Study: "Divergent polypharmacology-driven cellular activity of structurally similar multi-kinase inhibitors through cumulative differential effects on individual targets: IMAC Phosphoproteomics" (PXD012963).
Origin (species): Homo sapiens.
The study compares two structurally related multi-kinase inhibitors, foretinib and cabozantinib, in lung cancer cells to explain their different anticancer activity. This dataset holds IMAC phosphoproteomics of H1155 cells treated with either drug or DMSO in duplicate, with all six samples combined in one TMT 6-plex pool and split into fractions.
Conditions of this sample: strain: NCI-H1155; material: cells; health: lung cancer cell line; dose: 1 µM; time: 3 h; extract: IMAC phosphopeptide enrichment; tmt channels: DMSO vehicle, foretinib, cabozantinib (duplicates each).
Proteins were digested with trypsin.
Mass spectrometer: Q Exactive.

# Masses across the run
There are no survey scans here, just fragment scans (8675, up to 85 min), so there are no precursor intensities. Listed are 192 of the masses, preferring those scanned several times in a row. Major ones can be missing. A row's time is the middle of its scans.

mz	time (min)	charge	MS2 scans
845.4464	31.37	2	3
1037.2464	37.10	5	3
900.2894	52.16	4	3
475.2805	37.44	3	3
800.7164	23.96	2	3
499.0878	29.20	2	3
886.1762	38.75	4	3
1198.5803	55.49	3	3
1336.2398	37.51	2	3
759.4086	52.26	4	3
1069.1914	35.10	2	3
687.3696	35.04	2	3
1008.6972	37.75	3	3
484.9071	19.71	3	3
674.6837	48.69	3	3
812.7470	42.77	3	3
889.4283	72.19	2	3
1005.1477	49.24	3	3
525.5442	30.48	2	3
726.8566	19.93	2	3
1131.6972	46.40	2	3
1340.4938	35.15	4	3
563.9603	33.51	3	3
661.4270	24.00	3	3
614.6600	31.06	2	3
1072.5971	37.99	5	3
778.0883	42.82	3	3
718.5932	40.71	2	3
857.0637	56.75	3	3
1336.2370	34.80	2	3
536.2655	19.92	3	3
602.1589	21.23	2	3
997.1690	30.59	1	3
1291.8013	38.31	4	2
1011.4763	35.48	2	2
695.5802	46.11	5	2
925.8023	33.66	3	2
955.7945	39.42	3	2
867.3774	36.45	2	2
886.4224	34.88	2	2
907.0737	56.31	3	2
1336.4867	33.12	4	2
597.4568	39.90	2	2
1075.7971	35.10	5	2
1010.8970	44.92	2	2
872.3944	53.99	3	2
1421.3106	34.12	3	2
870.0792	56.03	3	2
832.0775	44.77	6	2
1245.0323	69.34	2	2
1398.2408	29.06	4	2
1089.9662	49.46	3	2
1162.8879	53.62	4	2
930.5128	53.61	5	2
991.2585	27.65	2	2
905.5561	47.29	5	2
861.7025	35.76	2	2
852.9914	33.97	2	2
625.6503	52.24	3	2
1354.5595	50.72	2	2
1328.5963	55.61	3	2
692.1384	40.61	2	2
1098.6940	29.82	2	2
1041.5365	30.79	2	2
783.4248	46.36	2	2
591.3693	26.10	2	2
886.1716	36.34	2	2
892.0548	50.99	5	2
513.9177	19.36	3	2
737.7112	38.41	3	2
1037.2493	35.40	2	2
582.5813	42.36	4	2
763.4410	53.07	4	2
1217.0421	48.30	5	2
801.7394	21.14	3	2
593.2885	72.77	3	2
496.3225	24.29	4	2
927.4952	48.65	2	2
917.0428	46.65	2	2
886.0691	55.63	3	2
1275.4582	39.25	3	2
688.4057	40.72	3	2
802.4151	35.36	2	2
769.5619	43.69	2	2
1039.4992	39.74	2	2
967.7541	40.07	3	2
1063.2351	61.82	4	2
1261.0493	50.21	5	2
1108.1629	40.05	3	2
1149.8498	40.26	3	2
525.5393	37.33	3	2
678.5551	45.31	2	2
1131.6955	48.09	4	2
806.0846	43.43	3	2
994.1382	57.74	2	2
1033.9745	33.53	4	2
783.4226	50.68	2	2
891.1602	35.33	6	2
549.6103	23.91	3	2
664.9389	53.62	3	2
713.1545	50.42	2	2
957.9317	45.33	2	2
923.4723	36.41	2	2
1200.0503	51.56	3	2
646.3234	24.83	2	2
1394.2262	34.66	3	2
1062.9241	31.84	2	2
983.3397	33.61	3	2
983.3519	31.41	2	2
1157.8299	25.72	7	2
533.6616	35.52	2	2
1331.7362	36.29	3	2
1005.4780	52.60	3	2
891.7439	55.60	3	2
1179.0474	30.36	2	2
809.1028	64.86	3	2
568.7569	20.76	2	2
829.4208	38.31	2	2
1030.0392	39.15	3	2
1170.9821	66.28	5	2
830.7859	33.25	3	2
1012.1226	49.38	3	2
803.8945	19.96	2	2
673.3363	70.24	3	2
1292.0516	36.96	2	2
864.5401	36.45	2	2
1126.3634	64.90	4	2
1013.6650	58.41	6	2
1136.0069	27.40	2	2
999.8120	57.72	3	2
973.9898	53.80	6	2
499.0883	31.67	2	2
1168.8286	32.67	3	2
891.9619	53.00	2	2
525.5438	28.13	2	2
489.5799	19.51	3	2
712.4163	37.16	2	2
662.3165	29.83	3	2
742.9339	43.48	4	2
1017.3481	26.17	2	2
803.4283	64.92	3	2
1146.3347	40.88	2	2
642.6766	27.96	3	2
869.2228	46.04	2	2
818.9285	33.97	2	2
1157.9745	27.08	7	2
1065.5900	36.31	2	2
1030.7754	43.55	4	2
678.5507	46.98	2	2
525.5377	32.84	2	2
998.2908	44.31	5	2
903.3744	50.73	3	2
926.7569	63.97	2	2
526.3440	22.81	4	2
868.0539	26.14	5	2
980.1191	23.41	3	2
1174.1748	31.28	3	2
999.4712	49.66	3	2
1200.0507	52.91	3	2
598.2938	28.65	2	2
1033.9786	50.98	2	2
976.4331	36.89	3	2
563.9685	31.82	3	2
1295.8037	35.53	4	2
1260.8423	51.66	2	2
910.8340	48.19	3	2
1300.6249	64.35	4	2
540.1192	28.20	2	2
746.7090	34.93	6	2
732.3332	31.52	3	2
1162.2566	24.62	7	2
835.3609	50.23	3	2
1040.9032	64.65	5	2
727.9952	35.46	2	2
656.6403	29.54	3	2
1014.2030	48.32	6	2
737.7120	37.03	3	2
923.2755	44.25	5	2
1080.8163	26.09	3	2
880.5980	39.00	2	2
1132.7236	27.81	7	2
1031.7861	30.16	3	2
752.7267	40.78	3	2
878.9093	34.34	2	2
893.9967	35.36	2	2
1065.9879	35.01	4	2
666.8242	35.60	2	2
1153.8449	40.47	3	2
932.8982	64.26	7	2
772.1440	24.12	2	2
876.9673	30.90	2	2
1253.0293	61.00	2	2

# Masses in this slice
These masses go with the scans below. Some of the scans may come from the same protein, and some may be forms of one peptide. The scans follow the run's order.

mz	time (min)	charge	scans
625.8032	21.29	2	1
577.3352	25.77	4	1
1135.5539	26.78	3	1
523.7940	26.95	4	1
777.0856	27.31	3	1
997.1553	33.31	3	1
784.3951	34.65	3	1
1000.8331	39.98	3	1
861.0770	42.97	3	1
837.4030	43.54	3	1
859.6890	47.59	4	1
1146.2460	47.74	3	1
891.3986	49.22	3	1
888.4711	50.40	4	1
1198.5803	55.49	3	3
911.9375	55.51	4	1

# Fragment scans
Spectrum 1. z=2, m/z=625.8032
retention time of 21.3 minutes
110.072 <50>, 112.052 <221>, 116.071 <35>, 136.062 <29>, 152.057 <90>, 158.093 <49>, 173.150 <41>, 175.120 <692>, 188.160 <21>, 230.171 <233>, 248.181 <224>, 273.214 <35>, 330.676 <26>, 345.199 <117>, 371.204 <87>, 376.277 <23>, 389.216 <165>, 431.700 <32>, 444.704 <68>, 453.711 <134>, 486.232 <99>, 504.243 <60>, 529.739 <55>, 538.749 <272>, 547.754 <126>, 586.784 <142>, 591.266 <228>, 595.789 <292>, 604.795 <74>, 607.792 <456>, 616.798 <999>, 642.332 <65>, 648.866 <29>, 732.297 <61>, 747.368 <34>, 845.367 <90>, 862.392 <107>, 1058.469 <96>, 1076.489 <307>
Peptide candidates:
#1 (tmt)-DMDRDVDR	95%
Identified fragments: y1-NH3+ at 158.093, y1+ at 175.120, tag ion at 230.171, y5++ at 330.676, b1+ at 345.199, y3-H2O+ at 371.204, y3+ at 389.216, b5++ at 431.700, y7-H2O++ at 444.704, y7++ at 453.711, y4-H2O+ at 486.232, y4+ at 504.243, b7-H2O++ at 529.739, b7++ at 538.749, b3+ at 591.266, prec-H2O++ at 616.798, y5-H2O+ at 642.332, b4+ at 747.368, b5-NH3+ at 845.367, b5+ at 862.392, b7+ at 1076.489

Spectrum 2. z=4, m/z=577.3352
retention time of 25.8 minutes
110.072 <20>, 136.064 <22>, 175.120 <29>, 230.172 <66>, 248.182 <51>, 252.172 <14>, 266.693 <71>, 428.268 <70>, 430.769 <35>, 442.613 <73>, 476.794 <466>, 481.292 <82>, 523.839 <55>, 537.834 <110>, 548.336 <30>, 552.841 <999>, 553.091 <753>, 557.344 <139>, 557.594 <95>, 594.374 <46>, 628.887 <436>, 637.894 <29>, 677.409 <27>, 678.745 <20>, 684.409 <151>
Peptide candidates:
#1 (tmt)-GK(tmt)SETILS(ph)PPPEK(tmt)R	99%
Identified fragments: y1+ at 175.120, tag ion at 230.172, y2++ at 266.693, y5++ at 428.268, b4++ at 430.769, y6++ at 476.794, b5++ at 481.292, b6++ at 537.834, prec-H3PO4++++ at 552.841, prec-H3PO4++++ isotope at 553.091, b7++ at 594.374, b8-H3PO4++ at 628.887, b9-H3PO4++ at 677.409

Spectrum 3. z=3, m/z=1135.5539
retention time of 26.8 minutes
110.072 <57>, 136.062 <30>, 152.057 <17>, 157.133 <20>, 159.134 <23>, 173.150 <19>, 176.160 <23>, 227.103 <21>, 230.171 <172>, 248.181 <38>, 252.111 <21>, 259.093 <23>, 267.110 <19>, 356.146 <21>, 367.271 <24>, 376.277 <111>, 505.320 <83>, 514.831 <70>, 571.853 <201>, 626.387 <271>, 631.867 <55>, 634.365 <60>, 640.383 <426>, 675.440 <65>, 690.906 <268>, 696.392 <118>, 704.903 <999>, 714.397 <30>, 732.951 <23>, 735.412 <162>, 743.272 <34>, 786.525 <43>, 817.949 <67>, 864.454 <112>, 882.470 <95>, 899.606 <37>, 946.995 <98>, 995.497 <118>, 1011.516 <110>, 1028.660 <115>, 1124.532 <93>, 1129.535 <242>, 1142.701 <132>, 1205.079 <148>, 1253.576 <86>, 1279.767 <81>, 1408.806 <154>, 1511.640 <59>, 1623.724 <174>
Peptide candidates:
#1 (tmt)-K(tmt)AQLENHEPEEEEEEEMETEEK(tmt) selected as M+1	99%
Identified fragments: immonium H at 110.072, int(EP) at 227.103, tag ion at 230.171, int(NH) at 252.111, int(EE) at 259.093, int(HE) at 267.110, int(EPE) at 356.146, y1+ at 376.277, y2+ at 505.320, b5++ at 514.831, b6++ at 571.853, b7-NH3++ at 631.867, y3+ at 634.365, b7++ at 640.383, b8-NH3++ at 696.392, b8++ at 704.903, y4+ at 735.412, int(PEEEEE) at 743.272, b3+ at 786.525, b10++ at 817.949, y5+ at 864.454, b11++ at 882.470, b4+ at 899.606, b12++ at 946.995, y6+ at 995.497, b13++ at 1011.516, b5+ at 1028.660, y7+ at 1124.532, prec-NH3+++ at 1129.535, b6+ at 1142.701, b16++ at 1205.079, y8+ at 1253.576, b7+ at 1279.767, b8+ at 1408.806

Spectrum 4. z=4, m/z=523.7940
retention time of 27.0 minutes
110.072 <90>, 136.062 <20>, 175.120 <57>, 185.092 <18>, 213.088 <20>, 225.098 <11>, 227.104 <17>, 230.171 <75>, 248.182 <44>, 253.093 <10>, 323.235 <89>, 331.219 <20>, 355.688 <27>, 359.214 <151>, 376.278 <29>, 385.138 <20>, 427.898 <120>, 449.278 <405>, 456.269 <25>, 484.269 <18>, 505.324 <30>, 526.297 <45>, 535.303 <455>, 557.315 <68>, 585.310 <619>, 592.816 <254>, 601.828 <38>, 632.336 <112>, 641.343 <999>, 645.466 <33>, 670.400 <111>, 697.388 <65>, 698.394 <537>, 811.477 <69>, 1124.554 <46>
Peptide candidates:
#1 (tmt)-EPEILPDGDHDLK(tmt)R	99%
Identified fragments: immonium H at 110.072, y1+ at 175.120, int(PD-CO) at 185.092, int(PD) at 213.088, int(DH-CO) at 225.098, int(PE) at 227.104, tag ion at 230.171, int(DH) at 253.093, y3++ at 323.235, a1+ at 331.219, b1+ at 359.214, int(PDGD) at 385.138, y9+++ at 427.898, y5++ at 449.278, b2+ at 456.269, y7-H2O++ at 526.297, y7++ at 535.303, a3+ at 557.315, b3+ at 585.310, y8++ at 592.816, y9-H2O++ at 632.336, y9++ at 641.343, y3+ at 645.466, a4+ at 670.400, b4+ at 698.394, b5+ at 811.477

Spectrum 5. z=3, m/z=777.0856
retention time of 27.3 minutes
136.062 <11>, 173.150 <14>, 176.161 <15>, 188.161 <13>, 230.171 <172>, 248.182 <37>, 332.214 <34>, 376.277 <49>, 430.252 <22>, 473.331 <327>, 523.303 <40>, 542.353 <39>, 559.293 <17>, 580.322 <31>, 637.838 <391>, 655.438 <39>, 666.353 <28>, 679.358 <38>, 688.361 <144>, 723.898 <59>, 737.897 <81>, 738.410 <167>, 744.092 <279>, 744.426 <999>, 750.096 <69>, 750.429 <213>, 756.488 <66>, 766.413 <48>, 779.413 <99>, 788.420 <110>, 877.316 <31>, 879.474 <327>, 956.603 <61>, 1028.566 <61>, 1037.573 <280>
Peptide candidates:
#1 (tmt)-AEEK(tmt)ENDTVTIS(ph)PK(tmt) selected as M+1	98%
Identified fragments: tag ion at 230.171, y1+ at 376.277, b2+ at 430.252, y2+ at 473.331, b5++ at 523.303, y3-H3PO4+ at 542.353, b3+ at 559.293, b6++ at 580.322, b7++ at 637.838, y4-H3PO4+ at 655.438, b8-H2O++ at 679.358, b8++ at 688.361, b9++ at 737.897, prec-H3PO4+++ at 744.092, prec-H3PO4+++ isotope at 744.426, y5-H3PO4+ at 756.488, b10-H2O++ at 779.413, b10++ at 788.420, b12-H3PO4++ at 879.474, y7-H3PO4+ at 956.603, b5-NH3+ at 1028.566

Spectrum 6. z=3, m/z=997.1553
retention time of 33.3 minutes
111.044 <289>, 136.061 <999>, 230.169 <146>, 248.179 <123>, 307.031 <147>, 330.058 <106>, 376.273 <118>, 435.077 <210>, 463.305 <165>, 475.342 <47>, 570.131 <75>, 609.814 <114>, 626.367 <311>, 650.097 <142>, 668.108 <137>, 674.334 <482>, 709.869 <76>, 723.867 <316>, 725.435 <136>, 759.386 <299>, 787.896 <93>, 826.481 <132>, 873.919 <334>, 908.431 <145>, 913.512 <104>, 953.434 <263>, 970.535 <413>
Peptide candidates:
#1 (tmt)-DK(tmt)EEEEEVAGGDC(cam)IGSTVYSK(tmt)	99%
Identified fragments: tag ion at 230.169, y1+ at 376.273, y2+ at 463.305, b6++ at 609.814, y3+ at 626.367, b7++ at 674.334, b8++ at 723.867, y4+ at 725.435, b9++ at 759.386, b10++ at 787.896, y5+ at 826.481, b12++ at 873.919, y6+ at 913.512, y7+ at 970.535

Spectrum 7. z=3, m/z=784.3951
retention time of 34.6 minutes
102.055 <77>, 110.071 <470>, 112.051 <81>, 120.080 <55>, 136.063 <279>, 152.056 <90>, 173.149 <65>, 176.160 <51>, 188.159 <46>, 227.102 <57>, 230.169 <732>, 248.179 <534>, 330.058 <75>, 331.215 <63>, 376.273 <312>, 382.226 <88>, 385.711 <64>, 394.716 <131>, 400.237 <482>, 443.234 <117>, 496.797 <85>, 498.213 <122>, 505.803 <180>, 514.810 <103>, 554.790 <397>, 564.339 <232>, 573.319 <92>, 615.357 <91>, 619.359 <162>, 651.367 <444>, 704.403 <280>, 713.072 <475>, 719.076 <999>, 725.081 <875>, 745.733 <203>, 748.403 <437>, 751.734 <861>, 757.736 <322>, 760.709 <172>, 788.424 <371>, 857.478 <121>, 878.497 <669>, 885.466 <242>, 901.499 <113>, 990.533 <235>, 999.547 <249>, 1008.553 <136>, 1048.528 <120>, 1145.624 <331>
Peptide candidates:
#1 (tmt)-TS(ph)PSK(tmt)S(ph)PFLHSGMK(tmt)	90%
#2 (tmt)-TS(ph)PS(ph)K(tmt)SPFLHSGMK(tmt)	10%
Too few site-determining ions to place the modification firmly.
Identified fragments for the leading candidate: immonium H at 110.071, immonium F at 120.080, tag ion at 230.169, b1+ at 331.215, y1+ at 376.273, y5-H2O++ at 385.711, y5++ at 394.716, b2-H3PO4+ at 400.237, b2+ at 498.213, b6-H3PO4++ at 554.790, y3+ at 564.339, y8++ at 573.319, y4+ at 651.367, prec-H3PO4+++ at 751.734, y5+ at 788.424, y12-H3PO4++ at 878.497, y6+ at 901.499, y8+ at 1145.624

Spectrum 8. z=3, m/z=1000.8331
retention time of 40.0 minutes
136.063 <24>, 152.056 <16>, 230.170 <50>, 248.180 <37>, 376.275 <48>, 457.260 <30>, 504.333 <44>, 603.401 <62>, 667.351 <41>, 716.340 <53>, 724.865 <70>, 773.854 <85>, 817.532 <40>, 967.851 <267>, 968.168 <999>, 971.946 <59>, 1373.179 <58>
Peptide candidates:
#1 (tmt)-TGS(ph)TSSK(tmt)EDDYESDAATIVQK(tmt) selected as M+1	35%
#2 (tmt)-TGSTS(ph)SK(tmt)EDDYESDAATIVQK(tmt) selected as M+1	20%
#3 (tmt)-T(ph)GSTSSK(tmt)EDDYESDAATIVQK(tmt) selected as M+1	15%
#4 (tmt)-TGSTSS(ph)K(tmt)EDDYESDAATIVQK(tmt) selected as M+1	15%
Too few site-determining ions to place the modification firmly.
Identified fragments for the leading candidate: tag ion at 230.170, y1+ at 376.275, b3-H3PO4+ at 457.260, y2+ at 504.333, y3+ at 603.401, b9-H3PO4++ at 667.351, b9++ at 716.340, b10-H3PO4++ at 724.865, b10++ at 773.854, y5+ at 817.532, b14-H3PO4++ at 971.946

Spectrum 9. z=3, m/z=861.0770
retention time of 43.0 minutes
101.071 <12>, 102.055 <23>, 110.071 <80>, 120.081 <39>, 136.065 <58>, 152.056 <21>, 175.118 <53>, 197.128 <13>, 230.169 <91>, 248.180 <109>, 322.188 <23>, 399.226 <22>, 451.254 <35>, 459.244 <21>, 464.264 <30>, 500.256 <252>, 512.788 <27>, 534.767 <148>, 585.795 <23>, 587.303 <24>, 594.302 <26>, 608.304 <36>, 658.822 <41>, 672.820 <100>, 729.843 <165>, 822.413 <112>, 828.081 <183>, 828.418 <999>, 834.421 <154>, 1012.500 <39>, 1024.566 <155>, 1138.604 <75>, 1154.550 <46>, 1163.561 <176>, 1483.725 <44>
Peptide candidates:
#1 (tmt)-FTYRSDS(ph)FENPVLQQHFR selected as M+1	98%
Identified fragments: immonium Q at 101.071, immonium E at 102.055, immonium H at 110.071, immonium F at 120.081, y1+ at 175.118, int(PV) at 197.128, tag ion at 230.169, y2+ at 322.188, b4++ at 399.226, y3+ at 459.244, y7++ at 464.264, b6++ at 500.256, y8++ at 512.788, b7-H3PO4++ at 534.767, y4+ at 587.303, b8-H3PO4++ at 608.304, b9-H3PO4++ at 672.820, b10-H3PO4++ at 729.843, prec-H3PO4+++ at 828.081, prec-H3PO4+++ isotope at 828.418, b15-H3PO4++ at 1012.500, y8+ at 1024.566, y9+ at 1138.604, b17-H3PO4++ at 1154.550, y12-H3PO4+ at 1483.725

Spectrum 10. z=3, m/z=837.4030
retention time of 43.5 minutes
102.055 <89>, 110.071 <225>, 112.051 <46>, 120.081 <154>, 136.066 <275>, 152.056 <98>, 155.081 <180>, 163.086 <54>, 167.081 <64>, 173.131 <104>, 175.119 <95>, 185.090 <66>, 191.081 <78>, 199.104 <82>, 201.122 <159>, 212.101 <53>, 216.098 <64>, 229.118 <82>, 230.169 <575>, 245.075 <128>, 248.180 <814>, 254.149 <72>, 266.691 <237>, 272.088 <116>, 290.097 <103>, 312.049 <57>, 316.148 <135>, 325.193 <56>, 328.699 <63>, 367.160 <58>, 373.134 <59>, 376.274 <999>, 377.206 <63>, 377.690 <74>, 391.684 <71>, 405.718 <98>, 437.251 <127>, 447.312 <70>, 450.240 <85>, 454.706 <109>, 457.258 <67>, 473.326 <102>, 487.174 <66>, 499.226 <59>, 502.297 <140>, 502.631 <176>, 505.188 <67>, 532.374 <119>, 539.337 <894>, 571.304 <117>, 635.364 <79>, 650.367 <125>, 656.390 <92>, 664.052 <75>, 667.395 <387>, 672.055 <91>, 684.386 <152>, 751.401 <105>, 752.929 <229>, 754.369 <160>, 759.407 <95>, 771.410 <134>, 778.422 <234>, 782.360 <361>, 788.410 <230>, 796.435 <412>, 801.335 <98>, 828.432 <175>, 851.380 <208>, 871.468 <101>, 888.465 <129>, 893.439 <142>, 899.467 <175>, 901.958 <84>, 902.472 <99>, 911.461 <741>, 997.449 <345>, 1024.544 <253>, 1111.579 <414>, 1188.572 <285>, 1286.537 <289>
Peptide candidates:
#1 (tmt)-TGS(ph)NISGASSDISLDEQYK(tmt)	85%
#2 (tmt)-T(ph)GSNISGASSDISLDEQYK(tmt)	15%
Too few site-determining ions to place the modification firmly.
Identified fragments for the leading candidate: immonium E at 102.055, int(IS) at 201.122, int(SGA) at 216.098, int(DI) at 229.118, tag ion at 230.169, int(DE) at 245.075, int(SSD-H2O) at 272.088, int(SSD) at 290.097, int(SDI) at 316.148, int(DEQ) at 373.134, y1+ at 376.274, b3-H3PO4+ at 457.258, y2+ at 539.337, b4-H3PO4+ at 571.304, y3-NH3+ at 650.367, y3+ at 667.395, b5-H3PO4+ at 684.386, a5+ at 754.369, b6-H3PO4+ at 771.410, y4-H2O+ at 778.422, b5+ at 782.360, y4+ at 796.435, b7-H3PO4+ at 828.432, b6-H2O+ at 851.380, b8-H3PO4+ at 899.467, y5+ at 911.461, b8+ at 997.449, y6+ at 1024.544, y7+ at 1111.579, b11-H3PO4+ at 1188.572, b11+ at 1286.537

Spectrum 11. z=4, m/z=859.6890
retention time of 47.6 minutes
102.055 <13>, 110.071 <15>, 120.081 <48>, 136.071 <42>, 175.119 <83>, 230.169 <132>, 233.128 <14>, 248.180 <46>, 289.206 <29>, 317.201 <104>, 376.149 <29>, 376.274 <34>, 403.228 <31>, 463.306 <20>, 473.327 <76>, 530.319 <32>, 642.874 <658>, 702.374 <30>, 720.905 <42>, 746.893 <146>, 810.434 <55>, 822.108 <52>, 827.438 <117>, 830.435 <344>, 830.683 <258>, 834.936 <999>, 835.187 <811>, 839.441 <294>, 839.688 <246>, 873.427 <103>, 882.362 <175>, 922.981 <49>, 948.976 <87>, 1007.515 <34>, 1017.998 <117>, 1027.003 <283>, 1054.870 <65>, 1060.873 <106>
Peptide candidates:
#1 (tmt)-SPWASDFK(tmt)DFQESS(ph)PQK(tmt)GLEVER selected as M+1	80%
#2 (tmt)-SPWASDFK(tmt)DFQES(ph)SPQK(tmt)GLEVER selected as M+1	10%
Too few site-determining ions to place the modification firmly.
Identified fragments for the leading candidate: immonium E at 102.055, immonium F at 120.081, y1+ at 175.119, tag ion at 230.169, a1+ at 289.206, b1+ at 317.201, y3+ at 403.228, y7++ at 530.319, y9++ at 642.874, y6+ at 702.374, y11-H3PO4++ at 720.905, b9++ at 746.893, prec-H3PO4++++ at 834.936, prec-H3PO4++++ isotope at 835.187, b6+ at 873.427, y14-H3PO4++ at 922.981, b12++ at 948.976, b14-H3PO4++ at 1027.003

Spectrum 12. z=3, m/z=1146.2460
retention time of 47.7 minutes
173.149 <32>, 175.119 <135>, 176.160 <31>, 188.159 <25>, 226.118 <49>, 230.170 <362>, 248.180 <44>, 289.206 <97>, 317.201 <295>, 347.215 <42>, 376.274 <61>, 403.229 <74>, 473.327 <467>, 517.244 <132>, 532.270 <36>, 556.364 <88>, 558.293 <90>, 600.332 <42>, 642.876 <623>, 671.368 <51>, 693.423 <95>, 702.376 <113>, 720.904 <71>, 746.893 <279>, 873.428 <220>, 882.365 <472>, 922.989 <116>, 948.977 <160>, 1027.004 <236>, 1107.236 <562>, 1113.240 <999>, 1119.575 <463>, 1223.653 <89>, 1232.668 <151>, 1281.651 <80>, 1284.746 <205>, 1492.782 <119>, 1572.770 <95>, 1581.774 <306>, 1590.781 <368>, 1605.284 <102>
Peptide candidates:
#1 (tmt)-SPWASDFK(tmt)DFQESS(ph)PQK(tmt)GLEVER selected as M+2	95%
Identified fragments: y1+ at 175.119, tag ion at 230.170, a1+ at 289.206, b1+ at 317.201, y3+ at 403.229, y4+ at 532.270, b3+ at 600.332, y9++ at 642.876, b4+ at 671.368, y6+ at 702.376, y11-H3PO4++ at 720.904, b9++ at 746.893, b6+ at 873.428, y14-H3PO4++ at 922.989, b12++ at 948.977, b14-H3PO4++ at 1027.004, y17-H3PO4++ at 1232.668, y17++ at 1281.651, y9+ at 1284.746, b9+ at 1492.782

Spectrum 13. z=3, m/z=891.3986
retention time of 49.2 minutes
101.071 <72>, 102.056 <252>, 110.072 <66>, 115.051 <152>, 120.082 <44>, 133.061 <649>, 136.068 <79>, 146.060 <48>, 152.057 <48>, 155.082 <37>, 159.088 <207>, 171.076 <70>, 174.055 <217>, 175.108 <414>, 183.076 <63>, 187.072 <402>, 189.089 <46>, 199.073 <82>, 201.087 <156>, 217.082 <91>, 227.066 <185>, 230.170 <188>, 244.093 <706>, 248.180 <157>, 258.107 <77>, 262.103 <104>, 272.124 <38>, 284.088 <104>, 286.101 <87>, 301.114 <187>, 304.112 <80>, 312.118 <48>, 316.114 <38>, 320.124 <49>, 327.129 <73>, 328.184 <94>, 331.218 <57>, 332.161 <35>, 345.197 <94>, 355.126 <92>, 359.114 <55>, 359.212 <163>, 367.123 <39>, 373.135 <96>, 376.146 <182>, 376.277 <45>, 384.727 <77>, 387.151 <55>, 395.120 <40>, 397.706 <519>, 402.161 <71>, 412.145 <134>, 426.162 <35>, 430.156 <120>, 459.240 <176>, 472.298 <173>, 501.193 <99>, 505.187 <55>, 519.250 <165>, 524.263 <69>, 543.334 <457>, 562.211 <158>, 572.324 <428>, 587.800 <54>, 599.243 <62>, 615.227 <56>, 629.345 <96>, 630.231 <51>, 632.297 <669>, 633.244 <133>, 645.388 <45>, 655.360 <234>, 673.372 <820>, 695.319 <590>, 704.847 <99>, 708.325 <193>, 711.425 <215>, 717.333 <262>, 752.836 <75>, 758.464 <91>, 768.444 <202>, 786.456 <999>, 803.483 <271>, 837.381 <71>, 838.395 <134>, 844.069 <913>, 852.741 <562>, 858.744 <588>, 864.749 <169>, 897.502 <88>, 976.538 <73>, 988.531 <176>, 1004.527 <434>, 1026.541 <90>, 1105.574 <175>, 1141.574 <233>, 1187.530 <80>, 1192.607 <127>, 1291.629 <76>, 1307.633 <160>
Peptide candidates:
#1 (tmt)-ELAPAWEDTS(ph)PEQDNRYWR	90%
#2 (tmt)-ELAPAWEDT(ph)SPEQDNRYWR	10%
Too few site-determining ions to place the modification firmly.
Identified fragments for the leading candidate: immonium Q at 101.071, immonium E at 102.056, tag ion at 230.170, a1+ at 331.218, int(EQD-H2O) at 355.126, b1+ at 359.212, int(EQD) at 373.135, y5++ at 397.706, b2+ at 472.298, y7++ at 519.250, y3+ at 524.263, b3+ at 543.334, int(PAWED) at 599.243, y9++ at 632.297, b5+ at 711.425, y11-H3PO4++ at 717.333, prec-H3PO4+++ at 858.744, b6+ at 897.502, b7+ at 1026.541, b8+ at 1141.574

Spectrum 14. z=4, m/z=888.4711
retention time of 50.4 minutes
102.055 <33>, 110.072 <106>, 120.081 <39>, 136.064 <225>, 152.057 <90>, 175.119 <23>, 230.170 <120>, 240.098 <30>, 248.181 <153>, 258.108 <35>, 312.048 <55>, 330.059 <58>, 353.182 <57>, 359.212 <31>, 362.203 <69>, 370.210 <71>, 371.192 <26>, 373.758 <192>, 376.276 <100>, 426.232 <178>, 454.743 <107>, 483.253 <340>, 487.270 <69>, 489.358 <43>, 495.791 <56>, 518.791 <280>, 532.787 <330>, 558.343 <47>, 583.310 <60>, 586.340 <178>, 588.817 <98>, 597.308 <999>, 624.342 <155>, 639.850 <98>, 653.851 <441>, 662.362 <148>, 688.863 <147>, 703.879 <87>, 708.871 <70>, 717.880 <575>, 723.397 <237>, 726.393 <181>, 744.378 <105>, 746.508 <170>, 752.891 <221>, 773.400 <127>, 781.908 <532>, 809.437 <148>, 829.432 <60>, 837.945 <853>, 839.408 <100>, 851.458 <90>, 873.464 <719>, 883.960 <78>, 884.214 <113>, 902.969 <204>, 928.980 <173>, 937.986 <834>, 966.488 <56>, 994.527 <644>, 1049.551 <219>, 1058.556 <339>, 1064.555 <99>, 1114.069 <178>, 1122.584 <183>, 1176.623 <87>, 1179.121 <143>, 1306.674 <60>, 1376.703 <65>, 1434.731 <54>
Peptide candidates:
#1 (tmt)-EQVHQGGVELQQLEAGLQEAGEEDTRLK(tmt) selected as M+1	99%
Identified fragments: immonium E at 102.055, immonium H at 110.072, tag ion at 230.170, int(QE-H2O) at 240.098, int(QE) at 258.108, int(ELQ-H2O) at 353.182, b1+ at 359.212, b4++ at 362.203, int(LQQ) at 370.210, int(ELQ) at 371.192, y4++ at 373.758, y1+ at 376.276, b5++ at 426.232, b6++ at 454.743, b7++ at 483.253, b2+ at 487.270, y2+ at 489.358, y6++ at 495.791, b8++ at 532.787, a3+ at 558.343, b3+ at 586.340, y8++ at 588.817, b9++ at 597.308, y9++ at 624.342, b10++ at 653.851, y10++ at 688.863, b11-H2O++ at 708.871, b11++ at 717.880, b4+ at 723.397, y11-NH3++ at 744.378, y4+ at 746.508, y11++ at 752.891, b12-NH3++ at 773.400, b12++ at 781.908, y12++ at 809.437, y20+++ at 829.432, y13++ at 837.945, b5+ at 851.458, y14++ at 873.464, prec-NH3++++ at 883.960, prec-NH3++++ isotope at 884.214, b14++ at 902.969, y15-H2O++ at 928.980, y15++ at 937.986, y16++ at 994.527, y17-H2O++ at 1049.551, y17++ at 1058.556, y18-NH3++ at 1114.069, y18++ at 1122.584, y19++ at 1179.121

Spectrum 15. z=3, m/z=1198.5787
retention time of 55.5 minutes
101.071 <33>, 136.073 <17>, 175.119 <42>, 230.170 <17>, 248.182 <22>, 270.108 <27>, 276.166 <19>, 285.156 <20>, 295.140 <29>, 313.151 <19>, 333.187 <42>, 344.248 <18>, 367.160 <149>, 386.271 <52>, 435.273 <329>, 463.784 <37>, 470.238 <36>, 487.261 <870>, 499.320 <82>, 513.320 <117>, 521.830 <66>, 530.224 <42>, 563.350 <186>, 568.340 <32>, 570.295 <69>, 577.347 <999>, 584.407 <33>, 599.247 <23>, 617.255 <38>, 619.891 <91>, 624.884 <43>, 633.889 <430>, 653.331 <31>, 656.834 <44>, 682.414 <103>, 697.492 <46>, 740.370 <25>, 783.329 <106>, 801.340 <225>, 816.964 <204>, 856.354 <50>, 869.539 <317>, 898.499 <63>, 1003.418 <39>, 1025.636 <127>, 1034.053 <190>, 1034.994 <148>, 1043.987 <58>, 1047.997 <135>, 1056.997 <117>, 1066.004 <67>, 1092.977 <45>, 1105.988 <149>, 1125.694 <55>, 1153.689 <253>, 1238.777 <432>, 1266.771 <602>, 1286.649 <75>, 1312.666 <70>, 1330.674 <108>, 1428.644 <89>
Peptide candidates:
#1 (tmt)-RVVLGDGVQLPPGDYSTT(ph)PGGTLFSTT(ph)PGGTR selected as M+1	75%
#2 (tmt)-RVVLGDGVQLPPGDYS(ph)TTPGGTLFSTT(ph)PGGTR selected as M+1	10%
#3 (tmt)-RVVLGDGVQLPPGDYST(ph)TPGGTLFSTT(ph)PGGTR selected as M+1	5%
Too few site-determining ions to place the modification firmly.
Identified fragments for the leading candidate: immonium Q at 101.071, immonium Y at 136.073, y1+ at 175.119, tag ion at 230.170, int(PGD) at 270.108, y2+ at 276.166, int(GVQ) at 285.156, int(PGGT) at 313.151, y3+ at 333.187, int(PPGD) at 367.160, b1+ at 386.271, b6++ at 435.273, b7++ at 463.784, y5-NH3+ at 470.238, y5+ at 487.261, b8++ at 513.320, int(PPGDY) at 530.224, b9-H2O++ at 568.340, y6-H3PO4+ at 570.295, b9++ at 577.347, b3+ at 584.407, int(PPGDYS) at 617.255, b10-H2O++ at 624.884, b10++ at 633.889, b11++ at 682.414, b4+ at 697.492, b14++ at 816.964, y8+ at 856.354, b6+ at 869.539, b15++ at 898.499, y9+ at 1003.418, b8+ at 1025.636, b18-H3PO4++ at 1034.053, a9+ at 1125.694, b9+ at 1153.689, a10+ at 1238.777, b10+ at 1266.771, b23-H2O++ at 1286.649, y14-H3PO4+ at 1330.674, y14+ at 1428.644

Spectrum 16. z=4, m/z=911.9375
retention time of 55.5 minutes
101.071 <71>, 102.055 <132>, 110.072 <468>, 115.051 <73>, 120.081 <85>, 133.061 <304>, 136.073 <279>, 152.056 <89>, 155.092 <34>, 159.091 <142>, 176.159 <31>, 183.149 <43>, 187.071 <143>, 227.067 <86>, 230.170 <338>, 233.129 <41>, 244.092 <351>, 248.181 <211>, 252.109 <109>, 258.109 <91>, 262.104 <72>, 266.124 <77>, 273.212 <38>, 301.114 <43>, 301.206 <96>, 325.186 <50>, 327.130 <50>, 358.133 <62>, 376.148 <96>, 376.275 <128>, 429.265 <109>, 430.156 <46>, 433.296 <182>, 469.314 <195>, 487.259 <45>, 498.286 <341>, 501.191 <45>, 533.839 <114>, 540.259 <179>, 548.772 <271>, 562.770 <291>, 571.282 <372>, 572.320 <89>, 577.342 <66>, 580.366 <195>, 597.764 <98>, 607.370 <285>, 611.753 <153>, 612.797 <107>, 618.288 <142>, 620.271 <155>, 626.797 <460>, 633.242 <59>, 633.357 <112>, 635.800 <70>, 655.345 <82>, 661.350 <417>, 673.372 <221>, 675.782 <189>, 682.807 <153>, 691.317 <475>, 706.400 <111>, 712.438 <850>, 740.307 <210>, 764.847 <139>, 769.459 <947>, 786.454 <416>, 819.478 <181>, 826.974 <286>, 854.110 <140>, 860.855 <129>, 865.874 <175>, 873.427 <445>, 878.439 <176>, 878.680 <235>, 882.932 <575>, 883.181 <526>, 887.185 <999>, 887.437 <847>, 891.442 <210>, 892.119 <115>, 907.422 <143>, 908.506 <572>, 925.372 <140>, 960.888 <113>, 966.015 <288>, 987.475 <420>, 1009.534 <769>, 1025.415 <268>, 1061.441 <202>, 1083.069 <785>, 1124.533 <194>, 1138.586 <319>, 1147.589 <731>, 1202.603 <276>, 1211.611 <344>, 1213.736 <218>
Peptide candidates:
#1 (tmt)-AQS(ph)YPDNHQEFSDYDNPIFEK(tmt)FGK(tmt) selected as M+1	99%
Identified fragments: immonium Q at 101.071, immonium E at 102.055, immonium H at 110.072, immonium F at 120.081, tag ion at 230.170, int(NH) at 252.109, int(QE) at 258.109, int(HQ) at 266.124, a1+ at 273.212, b1+ at 301.206, int(NPI) at 325.186, int(PDN) at 327.130, int(YPD) at 376.148, y1+ at 376.275, b2+ at 429.265, y2+ at 433.296, y4++ at 469.314, b3-H3PO4+ at 498.286, y5++ at 533.839, b8-H3PO4++ at 562.770, y3+ at 580.366, y6++ at 607.370, b8++ at 611.753, b9-H3PO4++ at 626.797, b4-H3PO4+ at 661.350, b9++ at 675.782, b10-H3PO4++ at 691.317, y8++ at 712.438, b10++ at 740.307, b11-H3PO4++ at 764.847, y9++ at 769.459, y10++ at 826.974, b6-H3PO4+ at 873.427, prec-H3PO4++++ at 887.185, prec-H3PO4++++ isotope at 887.437, y11++ at 908.506, y12++ at 966.015, b7-H3PO4+ at 987.475, y13++ at 1009.534, y14++ at 1083.069, b8-H3PO4+ at 1124.533, y15-H2O++ at 1138.586, y15++ at 1147.589, y16-H2O++ at 1202.603, y16++ at 1211.611, y6+ at 1213.736

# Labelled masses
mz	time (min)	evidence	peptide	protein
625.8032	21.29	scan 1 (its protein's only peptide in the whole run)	(tmt)-DMDRDVDR	YLPM1 (rests on one peptide)
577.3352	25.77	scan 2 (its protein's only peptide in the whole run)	(tmt)-GK(tmt)SETILS(ph)PPPEK(tmt)R	MACROH2A2 (rests on one peptide)
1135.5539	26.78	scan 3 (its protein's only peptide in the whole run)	(tmt)-K(tmt)AQLENHEPEEEEEEEMETEEK(tmt) selected as M+1	PAF1 (rests on one peptide)
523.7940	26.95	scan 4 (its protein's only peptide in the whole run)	(tmt)-EPEILPDGDHDLK(tmt)R	ALDOA (or a close relative) (rests on one peptide)
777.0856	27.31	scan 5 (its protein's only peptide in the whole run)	(tmt)-AEEK(tmt)ENDTVTIS(ph)PK(tmt) selected as M+1	TCF20 (rests on one peptide)
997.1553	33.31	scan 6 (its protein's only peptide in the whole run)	(tmt)-DK(tmt)EEEEEVAGGDC(cam)IGSTVYSK(tmt)	SAAL1 (rests on one peptide)
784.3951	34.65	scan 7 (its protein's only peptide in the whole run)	(tmt)-TS(ph)PSK(tmt)S(ph)PFLHSGMK(tmt) (site uncertain)	ARID1A (rests on one peptide)
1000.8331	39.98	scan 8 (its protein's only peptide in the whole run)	(tmt)-TGS(ph)TSSK(tmt)EDDYESDAATIVQK(tmt) selected as M+1 (only a guess)	UBR4, if the peptide is right (rests on one peptide)
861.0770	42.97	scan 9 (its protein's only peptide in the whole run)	(tmt)-FTYRSDS(ph)FENPVLQQHFR selected as M+1	XRCC6 (rests on one peptide)
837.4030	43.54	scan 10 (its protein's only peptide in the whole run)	(tmt)-TGS(ph)NISGASSDISLDEQYK(tmt) (site uncertain)	OSBP (rests on one peptide)
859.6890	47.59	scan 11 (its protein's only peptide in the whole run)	(tmt)-SPWASDFK(tmt)DFQESS(ph)PQK(tmt)GLEVER selected as M+1 (site uncertain)	MAP1A (rests on one peptide)
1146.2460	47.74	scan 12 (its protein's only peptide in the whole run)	(tmt)-SPWASDFK(tmt)DFQESS(ph)PQK(tmt)GLEVER selected as M+2	MAP1A (rests on one peptide)
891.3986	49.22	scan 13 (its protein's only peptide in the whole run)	(tmt)-ELAPAWEDTS(ph)PEQDNRYWR (site uncertain)	MAP1A (rests on one peptide)
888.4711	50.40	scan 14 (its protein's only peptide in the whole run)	(tmt)-EQVHQGGVELQQLEAGLQEAGEEDTRLK(tmt) selected as M+1	SPC24 (rests on one peptide)
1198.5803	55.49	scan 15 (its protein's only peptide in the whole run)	(tmt)-RVVLGDGVQLPPGDYSTT(ph)PGGTLFSTT(ph)PGGTR selected as M+1 (site uncertain)	EIF4EBP1 (rests on one peptide)
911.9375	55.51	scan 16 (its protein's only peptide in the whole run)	(tmt)-AQS(ph)YPDNHQEFSDYDNPIFEK(tmt)FGK(tmt) selected as M+1	MAP3K2 (rests on one peptide)

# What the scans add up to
- Scans 11, 12 and 13: 2 peptides of Microtubule-associated protein 1A (MAP1A, P78559). These scans cover residues 1666-1684 and 1749-1771 of its 2803 residues.